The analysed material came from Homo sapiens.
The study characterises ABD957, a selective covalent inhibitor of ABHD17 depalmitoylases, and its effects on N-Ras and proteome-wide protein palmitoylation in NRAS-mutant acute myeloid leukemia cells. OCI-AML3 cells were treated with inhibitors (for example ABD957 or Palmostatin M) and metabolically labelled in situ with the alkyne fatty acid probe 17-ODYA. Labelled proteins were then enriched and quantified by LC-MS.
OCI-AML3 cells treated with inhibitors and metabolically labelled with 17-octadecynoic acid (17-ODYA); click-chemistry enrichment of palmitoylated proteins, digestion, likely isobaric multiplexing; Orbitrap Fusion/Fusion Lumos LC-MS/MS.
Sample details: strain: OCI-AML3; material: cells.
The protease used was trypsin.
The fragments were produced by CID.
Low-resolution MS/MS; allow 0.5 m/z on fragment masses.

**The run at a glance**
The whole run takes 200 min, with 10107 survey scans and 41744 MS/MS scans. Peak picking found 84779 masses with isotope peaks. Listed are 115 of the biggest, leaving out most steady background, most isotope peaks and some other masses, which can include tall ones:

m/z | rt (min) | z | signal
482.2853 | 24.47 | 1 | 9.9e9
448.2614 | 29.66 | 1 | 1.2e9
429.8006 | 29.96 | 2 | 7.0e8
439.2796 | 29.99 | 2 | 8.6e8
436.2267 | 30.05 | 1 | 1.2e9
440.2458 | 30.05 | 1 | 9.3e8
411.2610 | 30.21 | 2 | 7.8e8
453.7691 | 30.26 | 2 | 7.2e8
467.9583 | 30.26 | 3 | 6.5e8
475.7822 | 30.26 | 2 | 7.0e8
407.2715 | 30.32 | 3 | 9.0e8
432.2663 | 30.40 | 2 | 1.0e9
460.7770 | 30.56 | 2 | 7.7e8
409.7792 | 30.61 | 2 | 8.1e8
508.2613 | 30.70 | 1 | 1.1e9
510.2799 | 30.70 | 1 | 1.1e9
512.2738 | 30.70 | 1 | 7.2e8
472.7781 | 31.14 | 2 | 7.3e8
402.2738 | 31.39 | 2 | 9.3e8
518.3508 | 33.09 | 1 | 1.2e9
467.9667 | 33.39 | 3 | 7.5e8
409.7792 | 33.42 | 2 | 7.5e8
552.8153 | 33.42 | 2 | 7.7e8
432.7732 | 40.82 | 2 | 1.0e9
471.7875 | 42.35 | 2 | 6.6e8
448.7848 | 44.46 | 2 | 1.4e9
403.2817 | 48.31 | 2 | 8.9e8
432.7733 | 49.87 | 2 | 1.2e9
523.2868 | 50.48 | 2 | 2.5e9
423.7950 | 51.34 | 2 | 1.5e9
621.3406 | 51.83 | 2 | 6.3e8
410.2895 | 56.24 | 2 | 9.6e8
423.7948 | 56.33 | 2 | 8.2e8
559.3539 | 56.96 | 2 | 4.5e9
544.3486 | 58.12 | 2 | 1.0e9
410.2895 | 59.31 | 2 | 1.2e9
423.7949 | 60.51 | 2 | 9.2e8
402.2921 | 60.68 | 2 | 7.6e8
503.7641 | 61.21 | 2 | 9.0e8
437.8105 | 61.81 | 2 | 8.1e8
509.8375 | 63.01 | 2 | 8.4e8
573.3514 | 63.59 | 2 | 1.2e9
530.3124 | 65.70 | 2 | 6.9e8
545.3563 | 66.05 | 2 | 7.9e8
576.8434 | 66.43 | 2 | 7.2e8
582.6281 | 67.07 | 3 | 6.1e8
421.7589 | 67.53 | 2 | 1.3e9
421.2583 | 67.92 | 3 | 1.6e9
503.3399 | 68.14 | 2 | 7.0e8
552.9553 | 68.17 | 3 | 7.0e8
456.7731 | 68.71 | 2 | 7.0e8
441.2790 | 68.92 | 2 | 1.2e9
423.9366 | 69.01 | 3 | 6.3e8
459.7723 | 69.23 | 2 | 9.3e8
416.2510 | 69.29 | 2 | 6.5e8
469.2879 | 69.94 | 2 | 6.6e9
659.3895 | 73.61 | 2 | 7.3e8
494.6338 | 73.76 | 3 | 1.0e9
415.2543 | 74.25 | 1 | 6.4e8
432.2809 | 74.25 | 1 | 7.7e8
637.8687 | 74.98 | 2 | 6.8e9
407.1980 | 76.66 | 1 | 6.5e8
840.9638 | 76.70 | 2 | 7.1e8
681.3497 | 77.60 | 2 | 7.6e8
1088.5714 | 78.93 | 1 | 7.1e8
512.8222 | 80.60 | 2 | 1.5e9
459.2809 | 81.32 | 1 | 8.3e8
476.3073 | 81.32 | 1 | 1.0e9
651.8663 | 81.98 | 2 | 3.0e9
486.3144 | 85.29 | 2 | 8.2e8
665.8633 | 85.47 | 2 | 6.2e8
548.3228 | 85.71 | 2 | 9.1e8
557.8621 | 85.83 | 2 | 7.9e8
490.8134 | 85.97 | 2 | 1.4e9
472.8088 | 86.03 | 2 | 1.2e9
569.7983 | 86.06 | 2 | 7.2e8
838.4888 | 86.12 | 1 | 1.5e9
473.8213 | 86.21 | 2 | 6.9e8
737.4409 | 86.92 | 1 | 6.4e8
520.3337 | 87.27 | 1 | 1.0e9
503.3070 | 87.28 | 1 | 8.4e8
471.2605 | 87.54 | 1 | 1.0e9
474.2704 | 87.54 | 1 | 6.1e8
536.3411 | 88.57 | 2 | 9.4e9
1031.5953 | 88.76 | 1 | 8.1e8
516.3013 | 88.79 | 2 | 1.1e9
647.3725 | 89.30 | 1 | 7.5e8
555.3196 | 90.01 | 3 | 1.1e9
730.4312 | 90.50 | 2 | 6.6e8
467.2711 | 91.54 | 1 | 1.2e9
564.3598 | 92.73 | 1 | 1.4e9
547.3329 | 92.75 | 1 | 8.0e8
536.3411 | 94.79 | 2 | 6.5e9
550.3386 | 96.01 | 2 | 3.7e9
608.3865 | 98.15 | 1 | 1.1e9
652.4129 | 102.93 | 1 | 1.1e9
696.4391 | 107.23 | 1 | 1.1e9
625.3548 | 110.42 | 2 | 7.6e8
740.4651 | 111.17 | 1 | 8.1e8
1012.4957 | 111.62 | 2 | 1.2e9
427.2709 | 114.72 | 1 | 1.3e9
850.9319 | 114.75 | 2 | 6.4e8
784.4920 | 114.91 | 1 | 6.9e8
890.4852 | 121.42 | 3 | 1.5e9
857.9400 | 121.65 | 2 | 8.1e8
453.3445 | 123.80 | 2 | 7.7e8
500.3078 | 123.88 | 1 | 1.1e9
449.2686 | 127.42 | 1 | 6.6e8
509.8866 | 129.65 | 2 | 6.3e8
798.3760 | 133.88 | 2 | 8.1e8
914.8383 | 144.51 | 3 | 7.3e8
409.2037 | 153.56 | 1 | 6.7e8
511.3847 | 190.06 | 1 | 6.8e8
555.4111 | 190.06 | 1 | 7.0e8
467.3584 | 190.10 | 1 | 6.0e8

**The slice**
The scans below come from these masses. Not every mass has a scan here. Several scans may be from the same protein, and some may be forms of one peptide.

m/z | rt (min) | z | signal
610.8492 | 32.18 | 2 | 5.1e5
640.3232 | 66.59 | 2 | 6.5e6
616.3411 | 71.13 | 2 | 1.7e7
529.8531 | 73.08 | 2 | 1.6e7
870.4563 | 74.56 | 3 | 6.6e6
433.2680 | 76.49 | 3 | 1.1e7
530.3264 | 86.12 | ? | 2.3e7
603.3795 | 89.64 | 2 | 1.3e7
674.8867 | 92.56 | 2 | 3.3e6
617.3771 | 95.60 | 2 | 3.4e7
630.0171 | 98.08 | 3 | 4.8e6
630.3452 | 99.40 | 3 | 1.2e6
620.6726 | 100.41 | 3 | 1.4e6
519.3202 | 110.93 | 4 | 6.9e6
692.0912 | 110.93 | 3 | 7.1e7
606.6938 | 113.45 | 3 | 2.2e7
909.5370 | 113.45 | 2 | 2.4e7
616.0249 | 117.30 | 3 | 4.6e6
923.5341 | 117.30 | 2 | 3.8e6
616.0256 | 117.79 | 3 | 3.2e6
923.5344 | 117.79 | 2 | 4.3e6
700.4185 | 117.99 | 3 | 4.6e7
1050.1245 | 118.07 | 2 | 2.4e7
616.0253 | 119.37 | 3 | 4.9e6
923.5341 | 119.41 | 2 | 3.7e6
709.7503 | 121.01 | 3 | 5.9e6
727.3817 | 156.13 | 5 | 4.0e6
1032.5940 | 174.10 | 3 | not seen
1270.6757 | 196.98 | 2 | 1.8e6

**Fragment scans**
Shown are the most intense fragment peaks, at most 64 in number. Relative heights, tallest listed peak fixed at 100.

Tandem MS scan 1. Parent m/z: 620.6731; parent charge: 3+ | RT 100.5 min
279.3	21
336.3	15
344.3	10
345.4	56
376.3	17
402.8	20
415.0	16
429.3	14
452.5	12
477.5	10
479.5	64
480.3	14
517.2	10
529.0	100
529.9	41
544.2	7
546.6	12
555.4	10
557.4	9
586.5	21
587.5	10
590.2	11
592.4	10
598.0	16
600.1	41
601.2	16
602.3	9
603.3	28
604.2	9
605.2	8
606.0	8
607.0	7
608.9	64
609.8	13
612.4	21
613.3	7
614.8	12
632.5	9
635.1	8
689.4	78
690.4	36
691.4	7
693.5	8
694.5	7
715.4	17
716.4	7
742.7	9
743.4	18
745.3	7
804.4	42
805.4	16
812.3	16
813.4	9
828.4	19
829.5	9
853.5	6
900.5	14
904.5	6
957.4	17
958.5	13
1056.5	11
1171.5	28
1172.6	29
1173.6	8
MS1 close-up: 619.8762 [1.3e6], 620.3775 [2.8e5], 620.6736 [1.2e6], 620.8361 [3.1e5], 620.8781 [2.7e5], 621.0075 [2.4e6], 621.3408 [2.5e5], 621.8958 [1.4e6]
Fragment annotation: 376.3: y1; 477.5: y2; 592.4: y3; 689.4: y4; 804.4: y5; 402.8: y5^2+; 452.5: y6^2+; 517.2: y7^2+; 715.4: b4; 828.4: b5; 957.4: b6; 479.5: b6^2+; 1056.5: b7; 529.0: b7^2+; 1171.5: b8; 586.5: b8^2+; 635.1: b9^2+; 345.4: b1 or y4^2+; 614.8: precursor-H2O^3+; 690.4: y4 M+1; 716.4: b4 M+1; 805.4: y5 M+1; 829.5: b5 M+1; 958.5: b6 M+1
Proposed sequence: (+229.16)-DQEIIEVDPDTK(+229.16) [99%]
From: Small ribosomal subunit protein eS17 (RPS17, P08708)

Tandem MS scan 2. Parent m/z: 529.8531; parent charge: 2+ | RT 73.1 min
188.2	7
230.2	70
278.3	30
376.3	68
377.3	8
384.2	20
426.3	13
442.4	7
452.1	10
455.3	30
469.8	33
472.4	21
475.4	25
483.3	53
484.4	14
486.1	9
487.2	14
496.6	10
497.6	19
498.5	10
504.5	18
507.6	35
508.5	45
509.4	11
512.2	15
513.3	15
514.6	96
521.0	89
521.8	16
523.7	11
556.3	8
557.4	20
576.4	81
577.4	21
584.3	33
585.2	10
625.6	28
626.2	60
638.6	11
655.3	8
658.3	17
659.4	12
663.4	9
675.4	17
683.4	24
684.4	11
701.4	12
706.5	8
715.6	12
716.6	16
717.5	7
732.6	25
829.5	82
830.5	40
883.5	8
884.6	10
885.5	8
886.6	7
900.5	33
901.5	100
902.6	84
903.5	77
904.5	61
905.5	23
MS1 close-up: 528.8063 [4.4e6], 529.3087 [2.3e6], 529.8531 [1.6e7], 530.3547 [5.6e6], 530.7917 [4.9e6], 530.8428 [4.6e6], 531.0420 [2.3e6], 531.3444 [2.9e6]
Fragment annotation: none
Proposed sequence: unknown

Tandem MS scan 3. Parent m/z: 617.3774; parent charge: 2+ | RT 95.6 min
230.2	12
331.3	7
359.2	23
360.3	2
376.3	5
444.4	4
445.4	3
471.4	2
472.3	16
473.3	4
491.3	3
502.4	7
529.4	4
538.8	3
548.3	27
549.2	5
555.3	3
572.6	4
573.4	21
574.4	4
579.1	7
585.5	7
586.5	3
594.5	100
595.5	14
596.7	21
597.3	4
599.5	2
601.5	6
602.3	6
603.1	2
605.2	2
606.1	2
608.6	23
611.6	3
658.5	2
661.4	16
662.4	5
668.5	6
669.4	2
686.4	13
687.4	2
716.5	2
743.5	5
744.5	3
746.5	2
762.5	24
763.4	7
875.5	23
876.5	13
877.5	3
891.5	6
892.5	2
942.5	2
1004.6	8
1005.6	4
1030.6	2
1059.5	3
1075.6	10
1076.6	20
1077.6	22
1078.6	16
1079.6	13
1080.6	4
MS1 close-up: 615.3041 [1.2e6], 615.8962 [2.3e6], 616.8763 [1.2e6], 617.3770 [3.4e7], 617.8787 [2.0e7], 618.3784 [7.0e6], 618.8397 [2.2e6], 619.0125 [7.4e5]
Fragment annotation: 376.3: y1; 491.3: y2; 548.3: y3; 661.4: y4; 762.5: y5; 875.5: y6; 359.2: b1; 472.3: b2; 573.4: b3; 686.4: b4; 743.5: b5; 555.3: b3-H2O; 668.5: b4-H2O; 444.4: a2; 608.6: precursor-H2O^2+; 360.3: b1 M+1; 549.2: y3 M+1; 574.4: b3 M+1; 662.4: y4 M+1; 669.4: b4-H2O M+1; 687.4: b4 M+1; 763.4: y5 M+1; 876.5: y6 M+1
Proposed sequence: (+229.16)-ELTLGS(+27.99)K(+229.16) [85%]
From: Protein S100-A6 (S100A6, P06703) (or a close relative)

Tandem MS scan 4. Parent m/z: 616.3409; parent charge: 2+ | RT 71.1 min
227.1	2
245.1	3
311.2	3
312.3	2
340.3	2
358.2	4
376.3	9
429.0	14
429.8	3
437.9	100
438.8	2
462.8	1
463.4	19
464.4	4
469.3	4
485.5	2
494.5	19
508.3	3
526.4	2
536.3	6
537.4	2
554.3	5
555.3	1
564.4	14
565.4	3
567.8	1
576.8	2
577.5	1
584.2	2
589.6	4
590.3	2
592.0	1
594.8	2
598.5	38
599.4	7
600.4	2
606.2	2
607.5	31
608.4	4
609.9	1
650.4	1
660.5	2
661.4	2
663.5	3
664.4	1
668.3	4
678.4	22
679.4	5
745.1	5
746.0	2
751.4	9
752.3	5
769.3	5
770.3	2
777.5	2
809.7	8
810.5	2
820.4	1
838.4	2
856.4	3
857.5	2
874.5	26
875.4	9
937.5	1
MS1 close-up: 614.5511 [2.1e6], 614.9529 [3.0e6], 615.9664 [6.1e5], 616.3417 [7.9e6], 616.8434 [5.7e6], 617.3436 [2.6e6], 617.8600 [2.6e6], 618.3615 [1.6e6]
Fragment annotation: 376.3: y1; 463.4: y2; 564.4: y3; 678.4: y4; 777.5: y5; 874.5: y6; 437.9: y6^2+; 494.5: y7^2+; 245.1: b2; 358.2: b3; 554.3: b5; 668.3: b6; 769.3: b7; 856.4: b8; 660.5: y4-H2O; 429.0: y6-H2O^2+; 536.3: b5-H2O; 751.4: b7-H2O; 607.5: precursor-H2O^2+; 464.4: y2 M+1; 537.4: b5-H2O M+1; 555.3: b5 M+1; 565.4: y3 M+1; 679.4: y4 M+1; 770.3: b7 M+1; 875.4: y6 M+1
Proposed sequence: EDLPVNTSK(+229.16) [99%]
From: Protein LYRIC (MTDH, Q86UE4)

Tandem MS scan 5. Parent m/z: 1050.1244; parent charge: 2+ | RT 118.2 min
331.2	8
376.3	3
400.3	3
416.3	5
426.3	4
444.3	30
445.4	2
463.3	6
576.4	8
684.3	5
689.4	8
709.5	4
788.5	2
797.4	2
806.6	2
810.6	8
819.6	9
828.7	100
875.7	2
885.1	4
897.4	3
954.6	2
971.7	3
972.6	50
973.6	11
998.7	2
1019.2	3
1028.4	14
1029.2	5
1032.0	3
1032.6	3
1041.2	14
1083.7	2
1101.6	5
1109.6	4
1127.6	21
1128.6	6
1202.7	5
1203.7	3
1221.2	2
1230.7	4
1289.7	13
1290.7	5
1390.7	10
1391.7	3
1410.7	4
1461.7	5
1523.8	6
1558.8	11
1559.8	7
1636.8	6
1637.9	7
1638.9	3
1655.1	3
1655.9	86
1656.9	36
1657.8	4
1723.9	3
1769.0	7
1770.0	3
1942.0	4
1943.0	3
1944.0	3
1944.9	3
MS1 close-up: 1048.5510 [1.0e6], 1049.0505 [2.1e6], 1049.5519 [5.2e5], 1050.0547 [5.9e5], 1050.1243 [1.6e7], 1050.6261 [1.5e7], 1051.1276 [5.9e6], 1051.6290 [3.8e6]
Fragment annotation: 376.3: y1; 463.3: y2; 576.4: y3; 689.4: y4; 788.5: y5; 875.7: y6; 972.6: y7; 1101.6: y8; 1202.7: y9; 1289.7: y10; 1390.7: y11; 1461.7: y12; 1558.8: y13; 1655.9: y14; 828.7: y14^2+; 1769.0: y15; 885.1: y15^2+; 331.2: b1; 444.3: b2; 709.5: b5; 810.6: b6; 897.4: b7; 998.7: b8; 1127.6: b9; 1410.7: b12; 1523.8: b13; 1636.8: b14; 1723.9: b15; 954.6: y7-H2O; 1083.7: y8-H2O; 1637.9: y14-H2O; 819.6: y14-H2O^2+; 426.3: b2-H2O; 1109.6: b9-H2O; 416.3: a2; 1041.2: precursor-H2O^2+; 445.4: b2 M+1; 973.6: y7 M+1; 1128.6: b9 M+1; 1203.7: y9 M+1; 1290.7: y10 M+1; 1391.7: y11 M+1; 1559.8: y13 M+1; 1656.9: y14 M+1; 1770.0: y15 M+1
Proposed sequence: (+229.16)-TLPPATSTEPSVILSK(+229.16) [99%]
From: Protein LYRIC (MTDH, Q86UE4)

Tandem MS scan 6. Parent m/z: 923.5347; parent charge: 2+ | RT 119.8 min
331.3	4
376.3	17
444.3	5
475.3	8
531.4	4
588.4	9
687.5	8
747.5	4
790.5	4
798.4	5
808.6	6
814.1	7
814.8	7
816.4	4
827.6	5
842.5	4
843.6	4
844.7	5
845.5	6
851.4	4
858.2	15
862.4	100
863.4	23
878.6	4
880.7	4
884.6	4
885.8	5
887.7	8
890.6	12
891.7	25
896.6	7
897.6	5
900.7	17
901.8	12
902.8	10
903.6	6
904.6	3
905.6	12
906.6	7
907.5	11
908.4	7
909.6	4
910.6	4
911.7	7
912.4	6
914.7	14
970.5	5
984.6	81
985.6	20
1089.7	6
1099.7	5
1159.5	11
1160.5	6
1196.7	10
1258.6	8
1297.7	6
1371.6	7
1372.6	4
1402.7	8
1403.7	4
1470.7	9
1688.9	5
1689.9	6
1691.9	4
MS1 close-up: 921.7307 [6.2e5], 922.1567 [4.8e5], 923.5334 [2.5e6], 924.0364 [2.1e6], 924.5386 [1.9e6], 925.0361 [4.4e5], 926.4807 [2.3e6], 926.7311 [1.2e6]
Fragment annotation: 376.3: y1; 475.3: y2; 588.4: y3; 687.5: y4; 816.4: y5; 887.7: y6; 984.6: y7; 1099.7: y8; 1402.7: y11; 331.3: b1; 444.3: b2; 531.4: b3; 747.5: b5; 862.4: b6; 1159.5: b9; 1258.6: b10; 1371.6: b11; 1470.7: b12; 798.4: y5-H2O; 1196.7: y9-H2O; 1297.7: y10-H2O; 914.7: precursor-H2O^2+; 863.4: b6 M+1; 985.6: y7 M+1; 1160.5: b9 M+1; 1372.6: b11 M+1; 1403.7: y11 M+1
Proposed sequence: (+229.16)-TISTS(+27.99)DPAEVLVK(+229.16) [65%]; (+229.16)-TIST(+27.99)SDPAEVLVK(+229.16) [20%]; (+229.16)-TIS(+27.99)TSDPAEVLVK(+229.16) [5%]
From: Protein LYRIC (MTDH, Q86UE4)

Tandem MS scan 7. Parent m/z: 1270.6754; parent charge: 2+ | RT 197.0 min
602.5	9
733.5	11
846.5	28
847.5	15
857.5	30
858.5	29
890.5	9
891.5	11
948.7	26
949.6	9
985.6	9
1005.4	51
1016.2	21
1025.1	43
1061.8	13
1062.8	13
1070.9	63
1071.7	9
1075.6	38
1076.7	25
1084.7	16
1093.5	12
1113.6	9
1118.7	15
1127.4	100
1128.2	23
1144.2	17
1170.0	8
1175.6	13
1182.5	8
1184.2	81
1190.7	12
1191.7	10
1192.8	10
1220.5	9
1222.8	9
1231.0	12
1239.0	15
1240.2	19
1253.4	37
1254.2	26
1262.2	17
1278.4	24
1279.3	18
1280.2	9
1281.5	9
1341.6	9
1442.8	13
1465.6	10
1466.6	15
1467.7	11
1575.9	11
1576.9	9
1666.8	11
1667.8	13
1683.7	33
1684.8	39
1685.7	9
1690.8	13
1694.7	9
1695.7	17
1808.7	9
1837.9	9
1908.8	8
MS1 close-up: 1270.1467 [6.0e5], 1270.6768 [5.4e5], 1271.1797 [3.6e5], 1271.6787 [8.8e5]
Fragment annotation: none
Proposed sequence: unknown

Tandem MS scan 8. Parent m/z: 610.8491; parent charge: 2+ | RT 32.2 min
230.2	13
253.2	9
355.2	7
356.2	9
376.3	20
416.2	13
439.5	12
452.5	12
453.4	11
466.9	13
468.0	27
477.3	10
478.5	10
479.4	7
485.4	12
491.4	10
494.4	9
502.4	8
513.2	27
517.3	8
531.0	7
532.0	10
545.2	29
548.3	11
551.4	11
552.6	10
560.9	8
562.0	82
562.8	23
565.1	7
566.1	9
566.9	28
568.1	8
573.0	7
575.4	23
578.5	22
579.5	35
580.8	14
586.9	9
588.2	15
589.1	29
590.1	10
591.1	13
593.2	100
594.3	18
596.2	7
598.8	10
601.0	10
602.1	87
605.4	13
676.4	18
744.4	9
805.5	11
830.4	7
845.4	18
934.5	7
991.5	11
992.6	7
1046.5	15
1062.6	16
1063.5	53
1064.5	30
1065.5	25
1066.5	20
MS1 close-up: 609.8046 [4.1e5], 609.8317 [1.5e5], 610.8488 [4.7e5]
Fragment annotation: 376.3: y1; 477.3: y2; 548.3: y3; 605.4: y4; 676.4: y5; 805.5: y6; 934.5: y7; 468.0: y7^2+; 416.2: b2; 545.2: b3; 744.4: b6; 845.4: b7; 517.3: a3; 602.1: precursor-H2O^2+
Proposed sequence: (+229.16)-GEEAGATK(+229.16) [99%]
From: Isoform 2 of Trafficking protein particle complex subunit 6A (TRAPPC6A, O75865-2) (or a close relative)

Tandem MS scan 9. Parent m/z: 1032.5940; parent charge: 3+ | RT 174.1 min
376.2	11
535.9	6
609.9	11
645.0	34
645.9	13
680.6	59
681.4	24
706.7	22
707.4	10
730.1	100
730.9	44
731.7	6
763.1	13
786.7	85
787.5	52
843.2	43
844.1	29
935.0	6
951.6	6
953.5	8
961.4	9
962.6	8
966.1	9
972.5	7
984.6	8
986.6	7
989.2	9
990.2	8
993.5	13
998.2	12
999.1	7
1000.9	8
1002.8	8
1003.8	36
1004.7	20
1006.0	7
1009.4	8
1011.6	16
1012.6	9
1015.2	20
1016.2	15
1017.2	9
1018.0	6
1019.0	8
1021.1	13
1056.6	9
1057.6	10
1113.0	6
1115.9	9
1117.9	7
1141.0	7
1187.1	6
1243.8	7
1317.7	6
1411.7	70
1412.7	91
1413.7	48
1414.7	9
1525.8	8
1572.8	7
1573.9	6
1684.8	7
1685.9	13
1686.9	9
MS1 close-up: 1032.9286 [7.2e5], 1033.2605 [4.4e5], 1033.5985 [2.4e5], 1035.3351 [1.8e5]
Fragment annotation: 376.2: y1; 1056.6: y8; 1411.7: y11; 706.7: y11^2+; 763.1: y12^2+; 730.1: b12^2+; 786.7: b13^2+; 1684.8: b14; 843.2: b14^2+; 1011.6: b17-H2O^2+; 961.4: a7; 645.0: y4 or b10^2+
Proposed sequence: (+229.16)-TVPVFESVEAAVLLPEEPVSQLGVK(+229.16) [90%]
From: Transducin beta-like protein 3 (TBL3, Q12788)

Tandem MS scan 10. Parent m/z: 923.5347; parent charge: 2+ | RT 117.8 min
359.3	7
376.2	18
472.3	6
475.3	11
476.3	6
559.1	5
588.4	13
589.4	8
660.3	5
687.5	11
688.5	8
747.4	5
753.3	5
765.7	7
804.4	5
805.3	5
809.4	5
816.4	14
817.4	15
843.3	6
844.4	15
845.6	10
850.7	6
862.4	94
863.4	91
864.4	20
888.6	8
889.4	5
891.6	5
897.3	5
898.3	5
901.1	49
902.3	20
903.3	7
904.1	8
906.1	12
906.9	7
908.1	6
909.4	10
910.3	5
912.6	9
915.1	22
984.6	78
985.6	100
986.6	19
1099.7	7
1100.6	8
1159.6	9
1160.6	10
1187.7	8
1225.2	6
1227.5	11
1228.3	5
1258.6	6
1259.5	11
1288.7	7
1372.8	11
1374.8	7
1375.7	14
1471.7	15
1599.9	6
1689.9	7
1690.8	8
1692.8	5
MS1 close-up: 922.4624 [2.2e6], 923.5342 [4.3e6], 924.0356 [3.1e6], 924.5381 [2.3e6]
Fragment annotation: 376.2: y1; 475.3: y2; 588.4: y3; 687.5: y4; 816.4: y5; 984.6: y7; 1099.7: y8; 1374.8: y11; 472.3: b2; 660.3: b4; 747.4: b5; 862.4: b6; 1159.6: b9; 1258.6: b10; 844.4: b6-H2O; 845.6: b6-H2O M+1
Proposed sequence: (+229.16)-T(+27.99)ISTSDPAEVLVK(+229.16) [90%]
From: Protein LYRIC (MTDH, Q86UE4)

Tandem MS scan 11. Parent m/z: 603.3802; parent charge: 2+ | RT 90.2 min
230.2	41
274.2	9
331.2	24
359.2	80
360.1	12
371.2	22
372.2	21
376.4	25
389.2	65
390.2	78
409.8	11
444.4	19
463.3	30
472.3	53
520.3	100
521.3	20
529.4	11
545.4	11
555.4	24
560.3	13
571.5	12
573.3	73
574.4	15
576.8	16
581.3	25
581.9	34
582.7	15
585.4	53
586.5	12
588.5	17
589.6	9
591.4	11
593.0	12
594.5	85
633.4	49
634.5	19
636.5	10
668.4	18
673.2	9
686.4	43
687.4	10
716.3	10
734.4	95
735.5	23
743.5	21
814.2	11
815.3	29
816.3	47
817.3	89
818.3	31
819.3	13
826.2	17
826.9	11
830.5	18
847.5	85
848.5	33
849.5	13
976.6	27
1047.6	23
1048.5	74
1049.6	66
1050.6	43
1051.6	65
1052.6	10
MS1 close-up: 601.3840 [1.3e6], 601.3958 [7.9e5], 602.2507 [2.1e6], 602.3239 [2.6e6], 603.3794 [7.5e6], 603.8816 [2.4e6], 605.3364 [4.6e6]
Fragment annotation: 376.4: y1; 463.3: y2; 520.3: y3; 633.4: y4; 734.4: y5; 847.5: y6; 359.2: b1; 472.3: b2; 573.3: b3; 686.4: b4; 743.5: b5; 830.5: b6; 555.4: b3-H2O; 668.4: b4-H2O; 331.2: a1; 545.4: a3; 594.5: precursor-H2O^2+; 360.1: b1 M+1; 521.3: y3 M+1; 574.4: b3 M+1; 634.5: y4 M+1; 687.4: b4 M+1; 735.5: y5 M+1; 848.5: y6 M+1
Proposed sequence: (+229.16)-ELTIGSK(+229.16) [95%]
From: Protein S100-A6 (S100A6, P06703) (or a close relative)

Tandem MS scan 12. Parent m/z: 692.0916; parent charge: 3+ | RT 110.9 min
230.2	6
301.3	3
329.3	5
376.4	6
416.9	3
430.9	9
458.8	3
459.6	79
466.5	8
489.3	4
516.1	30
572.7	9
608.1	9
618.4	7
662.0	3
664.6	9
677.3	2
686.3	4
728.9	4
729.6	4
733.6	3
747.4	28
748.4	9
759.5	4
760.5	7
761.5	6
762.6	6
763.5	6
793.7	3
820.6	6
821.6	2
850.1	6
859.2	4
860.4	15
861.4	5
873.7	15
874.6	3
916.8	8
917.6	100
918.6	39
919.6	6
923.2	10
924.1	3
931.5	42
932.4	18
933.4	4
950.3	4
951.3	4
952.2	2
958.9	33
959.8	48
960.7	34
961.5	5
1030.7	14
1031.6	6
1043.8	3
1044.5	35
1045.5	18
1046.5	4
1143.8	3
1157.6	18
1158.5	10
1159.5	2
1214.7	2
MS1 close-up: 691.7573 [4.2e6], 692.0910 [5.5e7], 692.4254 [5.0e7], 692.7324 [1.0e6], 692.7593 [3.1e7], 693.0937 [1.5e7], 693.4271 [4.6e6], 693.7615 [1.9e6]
Fragment annotation: 376.4: y1; 733.6: y2; 820.6: y3; 917.6: y4; 459.6: y4^2+; 1030.7: y5; 516.1: y5^2+; 1143.8: y6; 572.7: y6^2+; 1214.7: y7; 608.1: y7^2+; 664.6: y8^2+; 728.9: y9^2+; 793.7: y10^2+; 873.7: y11^2+; 329.3: b1; 489.3: b2; 618.4: b3; 747.4: b4; 860.4: b5; 430.9: b5^2+; 931.5: b6; 466.5: b6^2+; 1044.5: b7; 1157.6: b8; 850.1: b11^2+; 301.3: a1; 748.4: b4 M+1; 821.6: y3 M+1; 861.4: b5 M+1; 918.6: y4 M+1; 932.4: b6 M+1; 1031.6: y5 M+1; 1045.5: b7 M+1; 1158.5: b8 M+1
Proposed sequence: (+229.16)-VC(+57.02)EEIAIIPSK(+229.16)K(+229.16) [99%]
From: Small ribosomal subunit protein eS17 (RPS17, P08708)

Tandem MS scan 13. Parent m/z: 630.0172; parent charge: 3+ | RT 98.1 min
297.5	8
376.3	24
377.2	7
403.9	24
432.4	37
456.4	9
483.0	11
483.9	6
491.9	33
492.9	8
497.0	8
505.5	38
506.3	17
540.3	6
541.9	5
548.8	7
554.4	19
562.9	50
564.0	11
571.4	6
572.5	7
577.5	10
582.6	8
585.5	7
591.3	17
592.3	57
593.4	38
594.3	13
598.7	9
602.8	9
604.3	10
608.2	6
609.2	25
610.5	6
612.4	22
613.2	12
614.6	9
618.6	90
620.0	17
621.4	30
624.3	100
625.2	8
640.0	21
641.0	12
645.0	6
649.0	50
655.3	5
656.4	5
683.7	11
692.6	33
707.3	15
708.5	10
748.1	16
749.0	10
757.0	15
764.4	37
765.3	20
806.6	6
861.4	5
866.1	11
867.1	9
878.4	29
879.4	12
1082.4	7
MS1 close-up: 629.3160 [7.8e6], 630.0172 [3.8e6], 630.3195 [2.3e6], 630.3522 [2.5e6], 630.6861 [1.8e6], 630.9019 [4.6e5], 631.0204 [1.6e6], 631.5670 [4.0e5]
Fragment annotation: 376.3: y1; 592.3: y3; 707.3: y4; 764.4: y5; 878.4: y6; 1082.4: y8; 541.9: y8^2+; 598.7: y9^2+; 456.4: b2; 806.6: b5; 403.9: b5^2+; 432.4: b6^2+; 562.9: b8^2+; 591.3: b9^2+; 649.0: b10^2+; 692.6: b11^2+; 757.0: b12^2+; 861.4: y6-NH3; 505.5: b7^2+ or y2; 640.0: b10-H2O^2+ or y10-NH3^2+; 624.3: precursor-H2O^3+; 377.2: y1 M+1; 765.3: y5 M+1; 879.4: y6 M+1
Proposed sequence: (+229.16)-ILHVNGFNGDSEK(+229.16) [99%]
From: a variant or close relative of Guanine nucleotide-binding protein G(s) subunit alpha isoforms short (GNAS, P63092)

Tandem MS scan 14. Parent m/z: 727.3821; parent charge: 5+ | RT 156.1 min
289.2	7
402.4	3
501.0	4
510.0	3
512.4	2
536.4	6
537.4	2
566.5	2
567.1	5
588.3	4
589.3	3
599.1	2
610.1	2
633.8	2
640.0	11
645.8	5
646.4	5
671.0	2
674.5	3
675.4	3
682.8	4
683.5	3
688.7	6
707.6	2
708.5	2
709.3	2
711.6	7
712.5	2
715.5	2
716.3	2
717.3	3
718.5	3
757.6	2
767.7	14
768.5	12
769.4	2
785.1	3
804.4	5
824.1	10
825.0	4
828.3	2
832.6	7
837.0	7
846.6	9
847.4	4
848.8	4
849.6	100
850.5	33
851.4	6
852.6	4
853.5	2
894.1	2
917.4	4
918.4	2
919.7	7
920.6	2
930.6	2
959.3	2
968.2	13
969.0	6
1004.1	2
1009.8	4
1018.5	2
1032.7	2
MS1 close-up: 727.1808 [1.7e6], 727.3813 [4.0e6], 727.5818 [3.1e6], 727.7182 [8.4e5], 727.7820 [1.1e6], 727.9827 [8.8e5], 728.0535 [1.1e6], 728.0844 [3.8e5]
Fragment annotation: 289.2: y3; 402.4: y4; 588.3: y5; 717.3: y6; 846.6: y7; 917.4: y8; 1018.5: y9; 785.1: y15^2+; 919.7: y18^2+; 968.2: y19^2+; 674.5: b2; 767.7: b9^2+; 849.6: b10^2+; 646.4: a2; 847.4: y7 M+1; 918.4: y8 M+1
Proposed sequence: (+229.16)-K(+229.16)SDLFQEDLYPPTAGPDPALTAEEWLGGR as its M+1 isotope [99%]
From: Coronin-1A (CORO1A, P31146)

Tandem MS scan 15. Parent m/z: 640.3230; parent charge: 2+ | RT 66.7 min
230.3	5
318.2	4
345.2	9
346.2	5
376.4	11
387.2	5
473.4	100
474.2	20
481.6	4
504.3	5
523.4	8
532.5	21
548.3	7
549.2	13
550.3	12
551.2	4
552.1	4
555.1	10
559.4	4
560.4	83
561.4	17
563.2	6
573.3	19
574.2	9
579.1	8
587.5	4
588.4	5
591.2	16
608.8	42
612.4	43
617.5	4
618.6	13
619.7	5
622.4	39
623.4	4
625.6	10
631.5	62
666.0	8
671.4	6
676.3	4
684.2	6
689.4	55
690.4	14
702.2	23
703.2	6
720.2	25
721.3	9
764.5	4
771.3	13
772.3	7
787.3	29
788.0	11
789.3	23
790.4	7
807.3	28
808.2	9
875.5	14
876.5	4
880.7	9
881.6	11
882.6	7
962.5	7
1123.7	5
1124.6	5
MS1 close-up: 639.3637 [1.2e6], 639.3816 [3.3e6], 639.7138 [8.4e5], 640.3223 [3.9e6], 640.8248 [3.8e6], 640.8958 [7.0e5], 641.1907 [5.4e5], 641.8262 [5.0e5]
Fragment annotation: 376.4: y1; 473.4: y2; 560.4: y3; 689.4: y4; 345.2: y4^2+; 875.5: y5; 962.5: y6; 532.5: y7^2+; 318.2: b3; 591.2: b5; 720.2: b6; 807.3: b7; 671.4: y4-H2O; 387.2: b4-H2O; 573.3: b5-H2O; 702.2: b6-H2O; 789.3: b7-H2O; 563.2: a5; 631.5: precursor-H2O^2+; 474.2: y2 M+1; 561.4: y3 M+1; 574.2: b5-H2O M+1; 690.4: y4 M+1; 703.2: b6-H2O M+1; 721.3: b6 M+1; 790.4: b7-H2O M+1; 808.2: b7 M+1
Proposed sequence: SETSWESPK(+229.16) [99%]
From: Protein LYRIC (MTDH, Q86UE4)

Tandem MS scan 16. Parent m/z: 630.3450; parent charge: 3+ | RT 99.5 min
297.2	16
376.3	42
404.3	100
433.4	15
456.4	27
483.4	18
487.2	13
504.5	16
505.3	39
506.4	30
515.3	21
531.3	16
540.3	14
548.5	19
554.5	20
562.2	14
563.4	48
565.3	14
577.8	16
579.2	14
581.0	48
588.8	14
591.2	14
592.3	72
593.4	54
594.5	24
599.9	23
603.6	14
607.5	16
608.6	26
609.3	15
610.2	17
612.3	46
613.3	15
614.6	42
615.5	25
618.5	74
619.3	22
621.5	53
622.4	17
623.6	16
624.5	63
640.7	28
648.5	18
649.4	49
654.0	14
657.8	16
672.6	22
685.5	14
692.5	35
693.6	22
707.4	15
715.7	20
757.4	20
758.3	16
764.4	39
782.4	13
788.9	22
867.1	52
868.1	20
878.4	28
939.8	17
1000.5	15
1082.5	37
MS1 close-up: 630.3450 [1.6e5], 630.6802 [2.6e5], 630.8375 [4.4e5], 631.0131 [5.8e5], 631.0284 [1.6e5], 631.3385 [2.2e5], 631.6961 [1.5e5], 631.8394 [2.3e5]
Relative to scan 13, this peptide measures about 0.98 Da heavier. Shared peaks include that scan's b8^2+, b12^2+, y1, y3, y4, y5, y6 and y8.
Fragment annotation: 376.3: y1; 505.3: y2; 592.3: y3; 707.4: y4; 764.4: y5; 878.4: y6; 1082.5: y8; 456.4: b2; 692.5: b4; 404.3: b5^2+; 563.4: b8^2+; 757.4: b12^2+; 554.5: b8-H2O^2+; 297.2: b3^2+ or y3^2+; 624.5: precursor-H2O^3+
Proposed sequence: (+229.16)-ILHVN(+0.98)GFNGDSEK(+229.16) [95%]
From: a variant or close relative of Guanine nucleotide-binding protein G(s) subunit alpha isoforms short (GNAS, P63092)

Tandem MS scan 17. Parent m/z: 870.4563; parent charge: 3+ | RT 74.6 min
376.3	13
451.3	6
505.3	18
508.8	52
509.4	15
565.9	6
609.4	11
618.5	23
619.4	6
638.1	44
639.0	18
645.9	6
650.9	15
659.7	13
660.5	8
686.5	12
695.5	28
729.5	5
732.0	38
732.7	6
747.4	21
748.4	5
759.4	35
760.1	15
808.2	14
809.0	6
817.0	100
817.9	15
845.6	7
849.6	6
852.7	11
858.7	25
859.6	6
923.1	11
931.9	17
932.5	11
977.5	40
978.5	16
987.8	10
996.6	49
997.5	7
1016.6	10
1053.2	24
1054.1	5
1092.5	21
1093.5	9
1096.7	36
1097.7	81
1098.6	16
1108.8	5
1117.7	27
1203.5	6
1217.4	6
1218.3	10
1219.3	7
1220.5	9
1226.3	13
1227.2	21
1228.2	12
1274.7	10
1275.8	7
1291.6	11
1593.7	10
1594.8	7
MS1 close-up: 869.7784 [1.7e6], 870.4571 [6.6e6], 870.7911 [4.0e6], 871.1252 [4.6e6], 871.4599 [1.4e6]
Fragment annotation: 376.3: y1; 505.3: y2; 618.5: y3; 747.4: y4; 977.5: y6; 1092.5: y7; 1220.5: y8; 1291.6: y9; 1593.7: y12; 451.3: b4^2+; 1016.6: b5; 508.8: b5^2+; 565.9: b6^2+; 609.4: b7^2+; 659.7: b8^2+; 695.5: b9^2+; 759.4: b10^2+; 817.0: b11^2+; 931.9: b13^2+; 996.6: b14^2+; 1053.2: b15^2+; 1117.7: b16^2+; 729.5: y4-H2O; 1203.5: y8-NH3; 650.9: b8-H2O^2+; 686.5: b9-H2O^2+; 923.1: b13-H2O^2+; 619.4: y3 M+1; 748.4: y4 M+1; 978.5: y6 M+1; 1093.5: y7 M+1; 1594.8: y12 M+1
Proposed sequence: (+229.16)-K(+229.16)QGEDNSTAQDTEELEK(+229.16) [99%]
From: Protein LYRIC (MTDH, Q86UE4)

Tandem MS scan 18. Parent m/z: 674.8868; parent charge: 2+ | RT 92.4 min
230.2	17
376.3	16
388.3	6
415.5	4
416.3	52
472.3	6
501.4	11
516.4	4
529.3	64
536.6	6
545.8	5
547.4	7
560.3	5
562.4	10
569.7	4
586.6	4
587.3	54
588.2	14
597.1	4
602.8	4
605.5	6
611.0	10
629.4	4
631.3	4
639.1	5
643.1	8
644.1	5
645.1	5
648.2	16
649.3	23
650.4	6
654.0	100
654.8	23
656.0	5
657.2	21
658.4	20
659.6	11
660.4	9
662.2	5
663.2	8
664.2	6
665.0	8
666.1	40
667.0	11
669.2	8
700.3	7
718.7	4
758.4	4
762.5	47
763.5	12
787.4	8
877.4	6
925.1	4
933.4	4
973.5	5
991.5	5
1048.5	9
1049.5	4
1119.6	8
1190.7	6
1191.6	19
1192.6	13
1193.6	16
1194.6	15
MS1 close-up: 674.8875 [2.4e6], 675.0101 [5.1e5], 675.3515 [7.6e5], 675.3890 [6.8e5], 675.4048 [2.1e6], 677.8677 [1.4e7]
Fragment annotation: 376.3: y1; 562.4: y2; 649.3: y3; 762.5: y4; 877.4: y5; 991.5: y6; 1048.5: y7; 472.3: b3; 587.3: b4; 700.3: b5; 787.4: b6; 631.3: y3-H2O; 666.1: precursor-H2O^2+; 588.2: b4 M+1; 650.4: y3 M+1; 763.5: y4 M+1; 1049.5: y7 M+1
Proposed sequence: (+229.16)-AGNDISWK(+229.16) [99%]
From: Sialic acid-binding Ig-like lectin 7 (SIGLEC7, Q9Y286)

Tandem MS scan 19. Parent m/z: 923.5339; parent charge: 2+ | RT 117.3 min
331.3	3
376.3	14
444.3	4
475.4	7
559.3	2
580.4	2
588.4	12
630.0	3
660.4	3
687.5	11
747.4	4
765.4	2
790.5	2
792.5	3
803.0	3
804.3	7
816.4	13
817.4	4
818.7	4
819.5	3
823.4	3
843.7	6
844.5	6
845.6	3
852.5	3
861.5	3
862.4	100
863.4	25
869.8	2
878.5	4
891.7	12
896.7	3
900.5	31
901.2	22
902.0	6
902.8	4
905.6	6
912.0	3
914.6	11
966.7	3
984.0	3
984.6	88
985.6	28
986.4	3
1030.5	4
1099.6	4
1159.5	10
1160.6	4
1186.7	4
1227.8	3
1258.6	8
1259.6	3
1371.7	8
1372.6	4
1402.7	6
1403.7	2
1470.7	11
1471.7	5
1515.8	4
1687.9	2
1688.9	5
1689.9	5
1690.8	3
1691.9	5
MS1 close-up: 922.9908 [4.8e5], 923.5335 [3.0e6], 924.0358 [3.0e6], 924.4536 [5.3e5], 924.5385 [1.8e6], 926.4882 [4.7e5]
Same precursor as scan 10. A modification may sit on another residue here, which would move the fragments between the two sites. Shared peaks include that scan's b10, y1, y2, y3, y4, y5, y7 and y8.
Fragment annotation: 376.3: y1; 475.4: y2; 588.4: y3; 687.5: y4; 816.4: y5; 984.6: y7; 1099.6: y8; 1186.7: y9; 1402.7: y11; 1515.8: y12; 331.3: b1; 559.3: b3; 660.4: b4; 747.4: b5; 862.4: b6; 1030.5: b8; 1159.5: b9; 1258.6: b10; 1371.7: b11; 1470.7: b12; 966.7: y7-H2O; 844.5: b6-H2O; 914.6: precursor-H2O^2+; 817.4: y5 M+1; 845.6: b6-H2O M+1; 863.4: b6 M+1; 985.6: y7 M+1; 1160.6: b9 M+1; 1259.6: b10 M+1; 1372.6: b11 M+1; 1403.7: y11 M+1; 1471.7: b12 M+1
Proposed sequence: (+229.16)-TIS(+27.99)TSDPAEVLVK(+229.16) [85%]; (+229.16)-TIST(+27.99)SDPAEVLVK(+229.16) [5%]
From: Protein LYRIC (MTDH, Q86UE4)

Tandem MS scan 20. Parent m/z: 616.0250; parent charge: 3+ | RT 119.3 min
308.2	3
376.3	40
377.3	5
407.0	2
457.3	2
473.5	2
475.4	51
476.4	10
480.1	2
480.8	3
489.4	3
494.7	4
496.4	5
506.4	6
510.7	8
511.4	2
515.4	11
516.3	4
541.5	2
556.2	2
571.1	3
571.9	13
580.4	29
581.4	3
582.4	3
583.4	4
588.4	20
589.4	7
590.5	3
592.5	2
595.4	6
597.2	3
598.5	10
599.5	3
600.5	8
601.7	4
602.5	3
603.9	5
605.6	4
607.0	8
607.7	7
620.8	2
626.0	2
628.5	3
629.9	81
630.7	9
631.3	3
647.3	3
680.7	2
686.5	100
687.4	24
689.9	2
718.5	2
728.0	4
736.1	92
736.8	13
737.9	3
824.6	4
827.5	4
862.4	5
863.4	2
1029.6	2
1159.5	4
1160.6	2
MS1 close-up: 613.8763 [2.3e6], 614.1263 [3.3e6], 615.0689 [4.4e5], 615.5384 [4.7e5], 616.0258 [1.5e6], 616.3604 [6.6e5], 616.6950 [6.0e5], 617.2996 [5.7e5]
Fragment annotation: 376.3: y1; 475.4: y2; 588.4: y3; 862.4: b6; 1159.5: b9; 580.4: b9^2+; 629.9: b10^2+; 686.5: b11^2+; 736.1: b12^2+; 377.3: y1 M+1; 476.4: y2 M+1; 589.4: y3 M+1; 863.4: b6 M+1; 1160.6: b9 M+1
Proposed sequence: (+229.16)-TISTS(+27.99)DPAEVLVK(+229.16) [15%]; (+229.16)-TIS(+27.99)TSDPAEVLVK(+229.16) [10%]; (+229.16)-T(+27.99)ISTSDPAEVLVK(+229.16) [5%]
From: Protein LYRIC (MTDH, Q86UE4), if the peptide is right

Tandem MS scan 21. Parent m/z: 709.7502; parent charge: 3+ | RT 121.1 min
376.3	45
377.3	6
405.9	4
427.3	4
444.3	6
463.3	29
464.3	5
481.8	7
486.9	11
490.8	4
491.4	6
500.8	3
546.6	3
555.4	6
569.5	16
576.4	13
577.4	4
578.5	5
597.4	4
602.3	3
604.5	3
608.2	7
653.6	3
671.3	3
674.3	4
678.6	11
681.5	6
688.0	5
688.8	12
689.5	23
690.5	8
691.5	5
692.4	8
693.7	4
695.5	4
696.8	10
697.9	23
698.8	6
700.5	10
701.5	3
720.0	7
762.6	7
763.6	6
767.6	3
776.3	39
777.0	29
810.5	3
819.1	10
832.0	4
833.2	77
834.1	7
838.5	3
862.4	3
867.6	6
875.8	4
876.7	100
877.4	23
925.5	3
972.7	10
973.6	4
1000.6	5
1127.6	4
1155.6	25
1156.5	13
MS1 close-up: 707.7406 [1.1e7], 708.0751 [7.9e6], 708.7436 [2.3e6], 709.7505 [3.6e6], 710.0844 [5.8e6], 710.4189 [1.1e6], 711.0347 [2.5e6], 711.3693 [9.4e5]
Against scan 5, this peptide measures about 27.99 Da heavier. Recurring here: that scan's b2, b6, y1, y2, y3, y4 and y7. Moved by the same mass: scan 5's b7 to 925.5, b9 to 1155.6.
Fragment annotation: 376.3: y1; 463.3: y2; 576.4: y3; 689.5: y4; 972.7: y7; 486.9: y7^2+; 444.3: b2; 810.5: b6; 925.5: b7; 1155.6: b9; 578.5: b9^2+; 720.0: b12^2+; 776.3: b13^2+; 833.2: b14^2+; 876.7: b15^2+; 692.4: b5-NH3; 569.5: b9-H2O^2+; 681.5: a5; 377.3: y1 M+1; 464.3: y2 M+1; 577.4: y3 M+1; 690.5: y4 M+1; 973.6: y7 M+1; 1156.5: b9 M+1
Proposed sequence: (+229.16)-TLPPATS(+27.99)TEPSVILSK(+229.16) [60%]; (+229.16)-TLPPAT(+27.99)STEPSVILSK(+229.16) [15%]; (+229.16)-T(+27.99)LPPATSTEPSVILSK(+229.16) [5%]; (+229.16)-TLPPATST(+27.99)EPSVILSK(+229.16) [5%]
From: Protein LYRIC (MTDH, Q86UE4)

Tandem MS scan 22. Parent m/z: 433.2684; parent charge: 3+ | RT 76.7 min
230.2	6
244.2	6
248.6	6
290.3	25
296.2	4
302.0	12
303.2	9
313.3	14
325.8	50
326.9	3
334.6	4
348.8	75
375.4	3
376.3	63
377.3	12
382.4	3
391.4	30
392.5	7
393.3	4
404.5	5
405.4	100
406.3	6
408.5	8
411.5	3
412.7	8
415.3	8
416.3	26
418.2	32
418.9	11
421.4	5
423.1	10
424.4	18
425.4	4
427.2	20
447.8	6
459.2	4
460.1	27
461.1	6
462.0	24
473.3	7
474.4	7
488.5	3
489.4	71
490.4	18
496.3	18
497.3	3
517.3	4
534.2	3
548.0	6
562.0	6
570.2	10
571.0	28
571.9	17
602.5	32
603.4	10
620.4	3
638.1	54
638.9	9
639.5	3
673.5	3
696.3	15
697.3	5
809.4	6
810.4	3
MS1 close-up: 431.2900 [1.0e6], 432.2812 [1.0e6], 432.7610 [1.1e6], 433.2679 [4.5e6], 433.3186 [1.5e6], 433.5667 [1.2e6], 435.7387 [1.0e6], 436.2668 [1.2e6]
Fragment annotation: 376.3: y1; 489.4: y2; 602.5: y3; 302.0: y3^2+; 673.5: y4; 496.3: b2; 313.3: b3^2+; 696.3: b4; 348.8: b4^2+; 809.4: b5; 405.4: b5^2+; 377.3: y1 M+1; 490.4: y2 M+1; 497.3: b2 M+1; 603.4: y3 M+1; 697.3: b4 M+1; 810.4: b5 M+1
Proposed sequence: (+229.16)-EHT(+27.99)ALLK(+229.16) [90%]
From: Large ribosomal subunit protein eL33 (RPL35A, P18077)

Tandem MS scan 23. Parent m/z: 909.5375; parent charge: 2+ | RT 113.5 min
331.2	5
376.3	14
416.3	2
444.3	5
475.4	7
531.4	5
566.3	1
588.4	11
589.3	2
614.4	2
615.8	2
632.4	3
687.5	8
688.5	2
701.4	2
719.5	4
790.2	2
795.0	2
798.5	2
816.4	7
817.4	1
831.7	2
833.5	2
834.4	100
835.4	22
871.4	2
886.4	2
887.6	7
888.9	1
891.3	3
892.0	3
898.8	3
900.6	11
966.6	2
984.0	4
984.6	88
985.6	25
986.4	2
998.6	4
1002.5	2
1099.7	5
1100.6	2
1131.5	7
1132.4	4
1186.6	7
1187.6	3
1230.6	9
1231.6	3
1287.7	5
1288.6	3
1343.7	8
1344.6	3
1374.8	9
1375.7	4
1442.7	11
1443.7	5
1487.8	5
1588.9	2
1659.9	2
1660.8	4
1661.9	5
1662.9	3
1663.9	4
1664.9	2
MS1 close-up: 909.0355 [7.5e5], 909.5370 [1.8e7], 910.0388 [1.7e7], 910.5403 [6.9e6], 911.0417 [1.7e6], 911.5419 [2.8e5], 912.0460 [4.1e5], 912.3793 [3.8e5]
Relative to scan 19, this peptide measures about 27.99 Da lighter. The peaks in common include that scan's b1, y1, y2, y3, y4, y7, y8 and y9. Shifted by that mass: that scan's b3 to 531.4, b4 to 632.4, b5 to 719.5, b6 to 834.4, b8 to 1002.5.
Fragment annotation: 376.3: y1; 475.4: y2; 588.4: y3; 687.5: y4; 887.6: y6; 984.6: y7; 1099.7: y8; 1186.6: y9; 1287.7: y10; 1374.8: y11; 1487.8: y12; 331.2: b1; 444.3: b2; 531.4: b3; 632.4: b4; 719.5: b5; 834.4: b6; 1002.5: b8; 1131.5: b9; 1230.6: b10; 1343.7: b11; 1442.7: b12; 798.5: y5-H2O; 966.6: y7-H2O; 614.4: b4-H2O; 701.4: b5-H2O; 416.3: a2; 900.6: precursor-H2O^2+; 589.3: y3 M+1; 688.5: y4 M+1; 835.4: b6 M+1; 985.6: y7 M+1; 1100.6: y8 M+1; 1132.4: b9 M+1; 1187.6: y9 M+1; 1231.6: b10 M+1; 1288.6: y10 M+1; 1344.6: b11 M+1; 1375.7: y11 M+1; 1443.7: b12 M+1
Proposed sequence: (+229.16)-TISTSDPAEVLVK(+229.16) [99%]
From: Protein LYRIC (MTDH, Q86UE4)

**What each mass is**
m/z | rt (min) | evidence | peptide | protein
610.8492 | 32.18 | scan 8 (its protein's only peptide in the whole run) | (+229.16)-GEEAGATK(+229.16) | TRAPPC6A (or a close relative) (rests on one peptide)
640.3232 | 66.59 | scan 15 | SETSWESPK(+229.16) | MTDH
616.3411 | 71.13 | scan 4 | EDLPVNTSK(+229.16) | MTDH
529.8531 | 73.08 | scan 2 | unknown | -
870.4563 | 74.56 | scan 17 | (+229.16)-K(+229.16)QGEDNSTAQDTEELEK(+229.16) | MTDH
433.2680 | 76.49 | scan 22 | (+229.16)-EHT(+27.99)ALLK(+229.16) | RPL35A
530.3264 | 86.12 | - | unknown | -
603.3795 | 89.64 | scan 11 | (+229.16)-ELTIGSK(+229.16) | S100A6 (or a close relative)
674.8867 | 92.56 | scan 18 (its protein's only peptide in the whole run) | (+229.16)-AGNDISWK(+229.16) | SIGLEC7 (rests on one peptide)
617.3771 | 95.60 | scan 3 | (+229.16)-ELTLGS(+27.99)K(+229.16) | S100A6 (or a close relative)
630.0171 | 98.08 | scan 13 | (+229.16)-ILHVNGFNGDSEK(+229.16) | a variant or close relative of GNAS
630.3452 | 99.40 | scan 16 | (+229.16)-ILHVN(+0.98)GFNGDSEK(+229.16) | a variant or close relative of GNAS
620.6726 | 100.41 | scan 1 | (+229.16)-DQEIIEVDPDTK(+229.16) | RPS17
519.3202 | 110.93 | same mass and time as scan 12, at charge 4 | (+229.16)-VC(+57.02)EEIAIIPSK(+229.16)K(+229.16) | RPS17
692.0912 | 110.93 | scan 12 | (+229.16)-VC(+57.02)EEIAIIPSK(+229.16)K(+229.16) | RPS17
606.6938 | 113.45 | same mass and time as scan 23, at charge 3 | (+229.16)-TISTSDPAEVLVK(+229.16) | MTDH
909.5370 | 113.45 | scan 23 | (+229.16)-TISTSDPAEVLVK(+229.16) | MTDH
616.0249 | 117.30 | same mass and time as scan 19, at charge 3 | (+229.16)-TIS(+27.99)TSDPAEVLVK(+229.16) (site uncertain) | MTDH
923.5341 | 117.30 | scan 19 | (+229.16)-TIS(+27.99)TSDPAEVLVK(+229.16) (site uncertain) | MTDH
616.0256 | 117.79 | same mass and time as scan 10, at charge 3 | (+229.16)-T(+27.99)ISTSDPAEVLVK(+229.16) | MTDH
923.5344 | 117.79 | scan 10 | (+229.16)-T(+27.99)ISTSDPAEVLVK(+229.16) | MTDH
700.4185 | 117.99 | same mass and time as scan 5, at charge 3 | (+229.16)-TLPPATSTEPSVILSK(+229.16) | MTDH
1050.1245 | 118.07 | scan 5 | (+229.16)-TLPPATSTEPSVILSK(+229.16) | MTDH
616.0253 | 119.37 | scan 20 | (+229.16)-TISTS(+27.99)DPAEVLVK(+229.16) (only a guess) | MTDH, if the peptide is right
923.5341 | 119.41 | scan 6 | (+229.16)-TISTS(+27.99)DPAEVLVK(+229.16) (site uncertain) | MTDH
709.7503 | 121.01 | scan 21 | (+229.16)-TLPPATS(+27.99)TEPSVILSK(+229.16) (site uncertain) | MTDH
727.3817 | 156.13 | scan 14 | (+229.16)-K(+229.16)SDLFQEDLYPPTAGPDPALTAEEWLGGR as its M+1 isotope | CORO1A
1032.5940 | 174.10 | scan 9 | (+229.16)-TVPVFESVEAAVLLPEEPVSQLGVK(+229.16) | TBL3
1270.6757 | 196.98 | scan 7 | unknown | -

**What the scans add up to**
- Scans 1 and 12: 2 peptides of Small ribosomal subunit protein eS17 (RPS17, P08708). These scans cover residues 34-45 and 92-103 of its 135 residues.
- Scans 3 and 11: 2 peptides of Protein S100-A6 (S100A6, P06703). These scans cover residues 41-47 of its 90 residues. Each could also come from a close relative.
- Scans 4, 5, 6, 10, 15, 17, 19, 21 and 23: 5 peptides of Protein LYRIC (MTDH, Q86UE4). These scans cover residues 451-467, 471-479, 492-504, 511-526 and 562-570 of its 582 residues. Scan 20 may belong here too.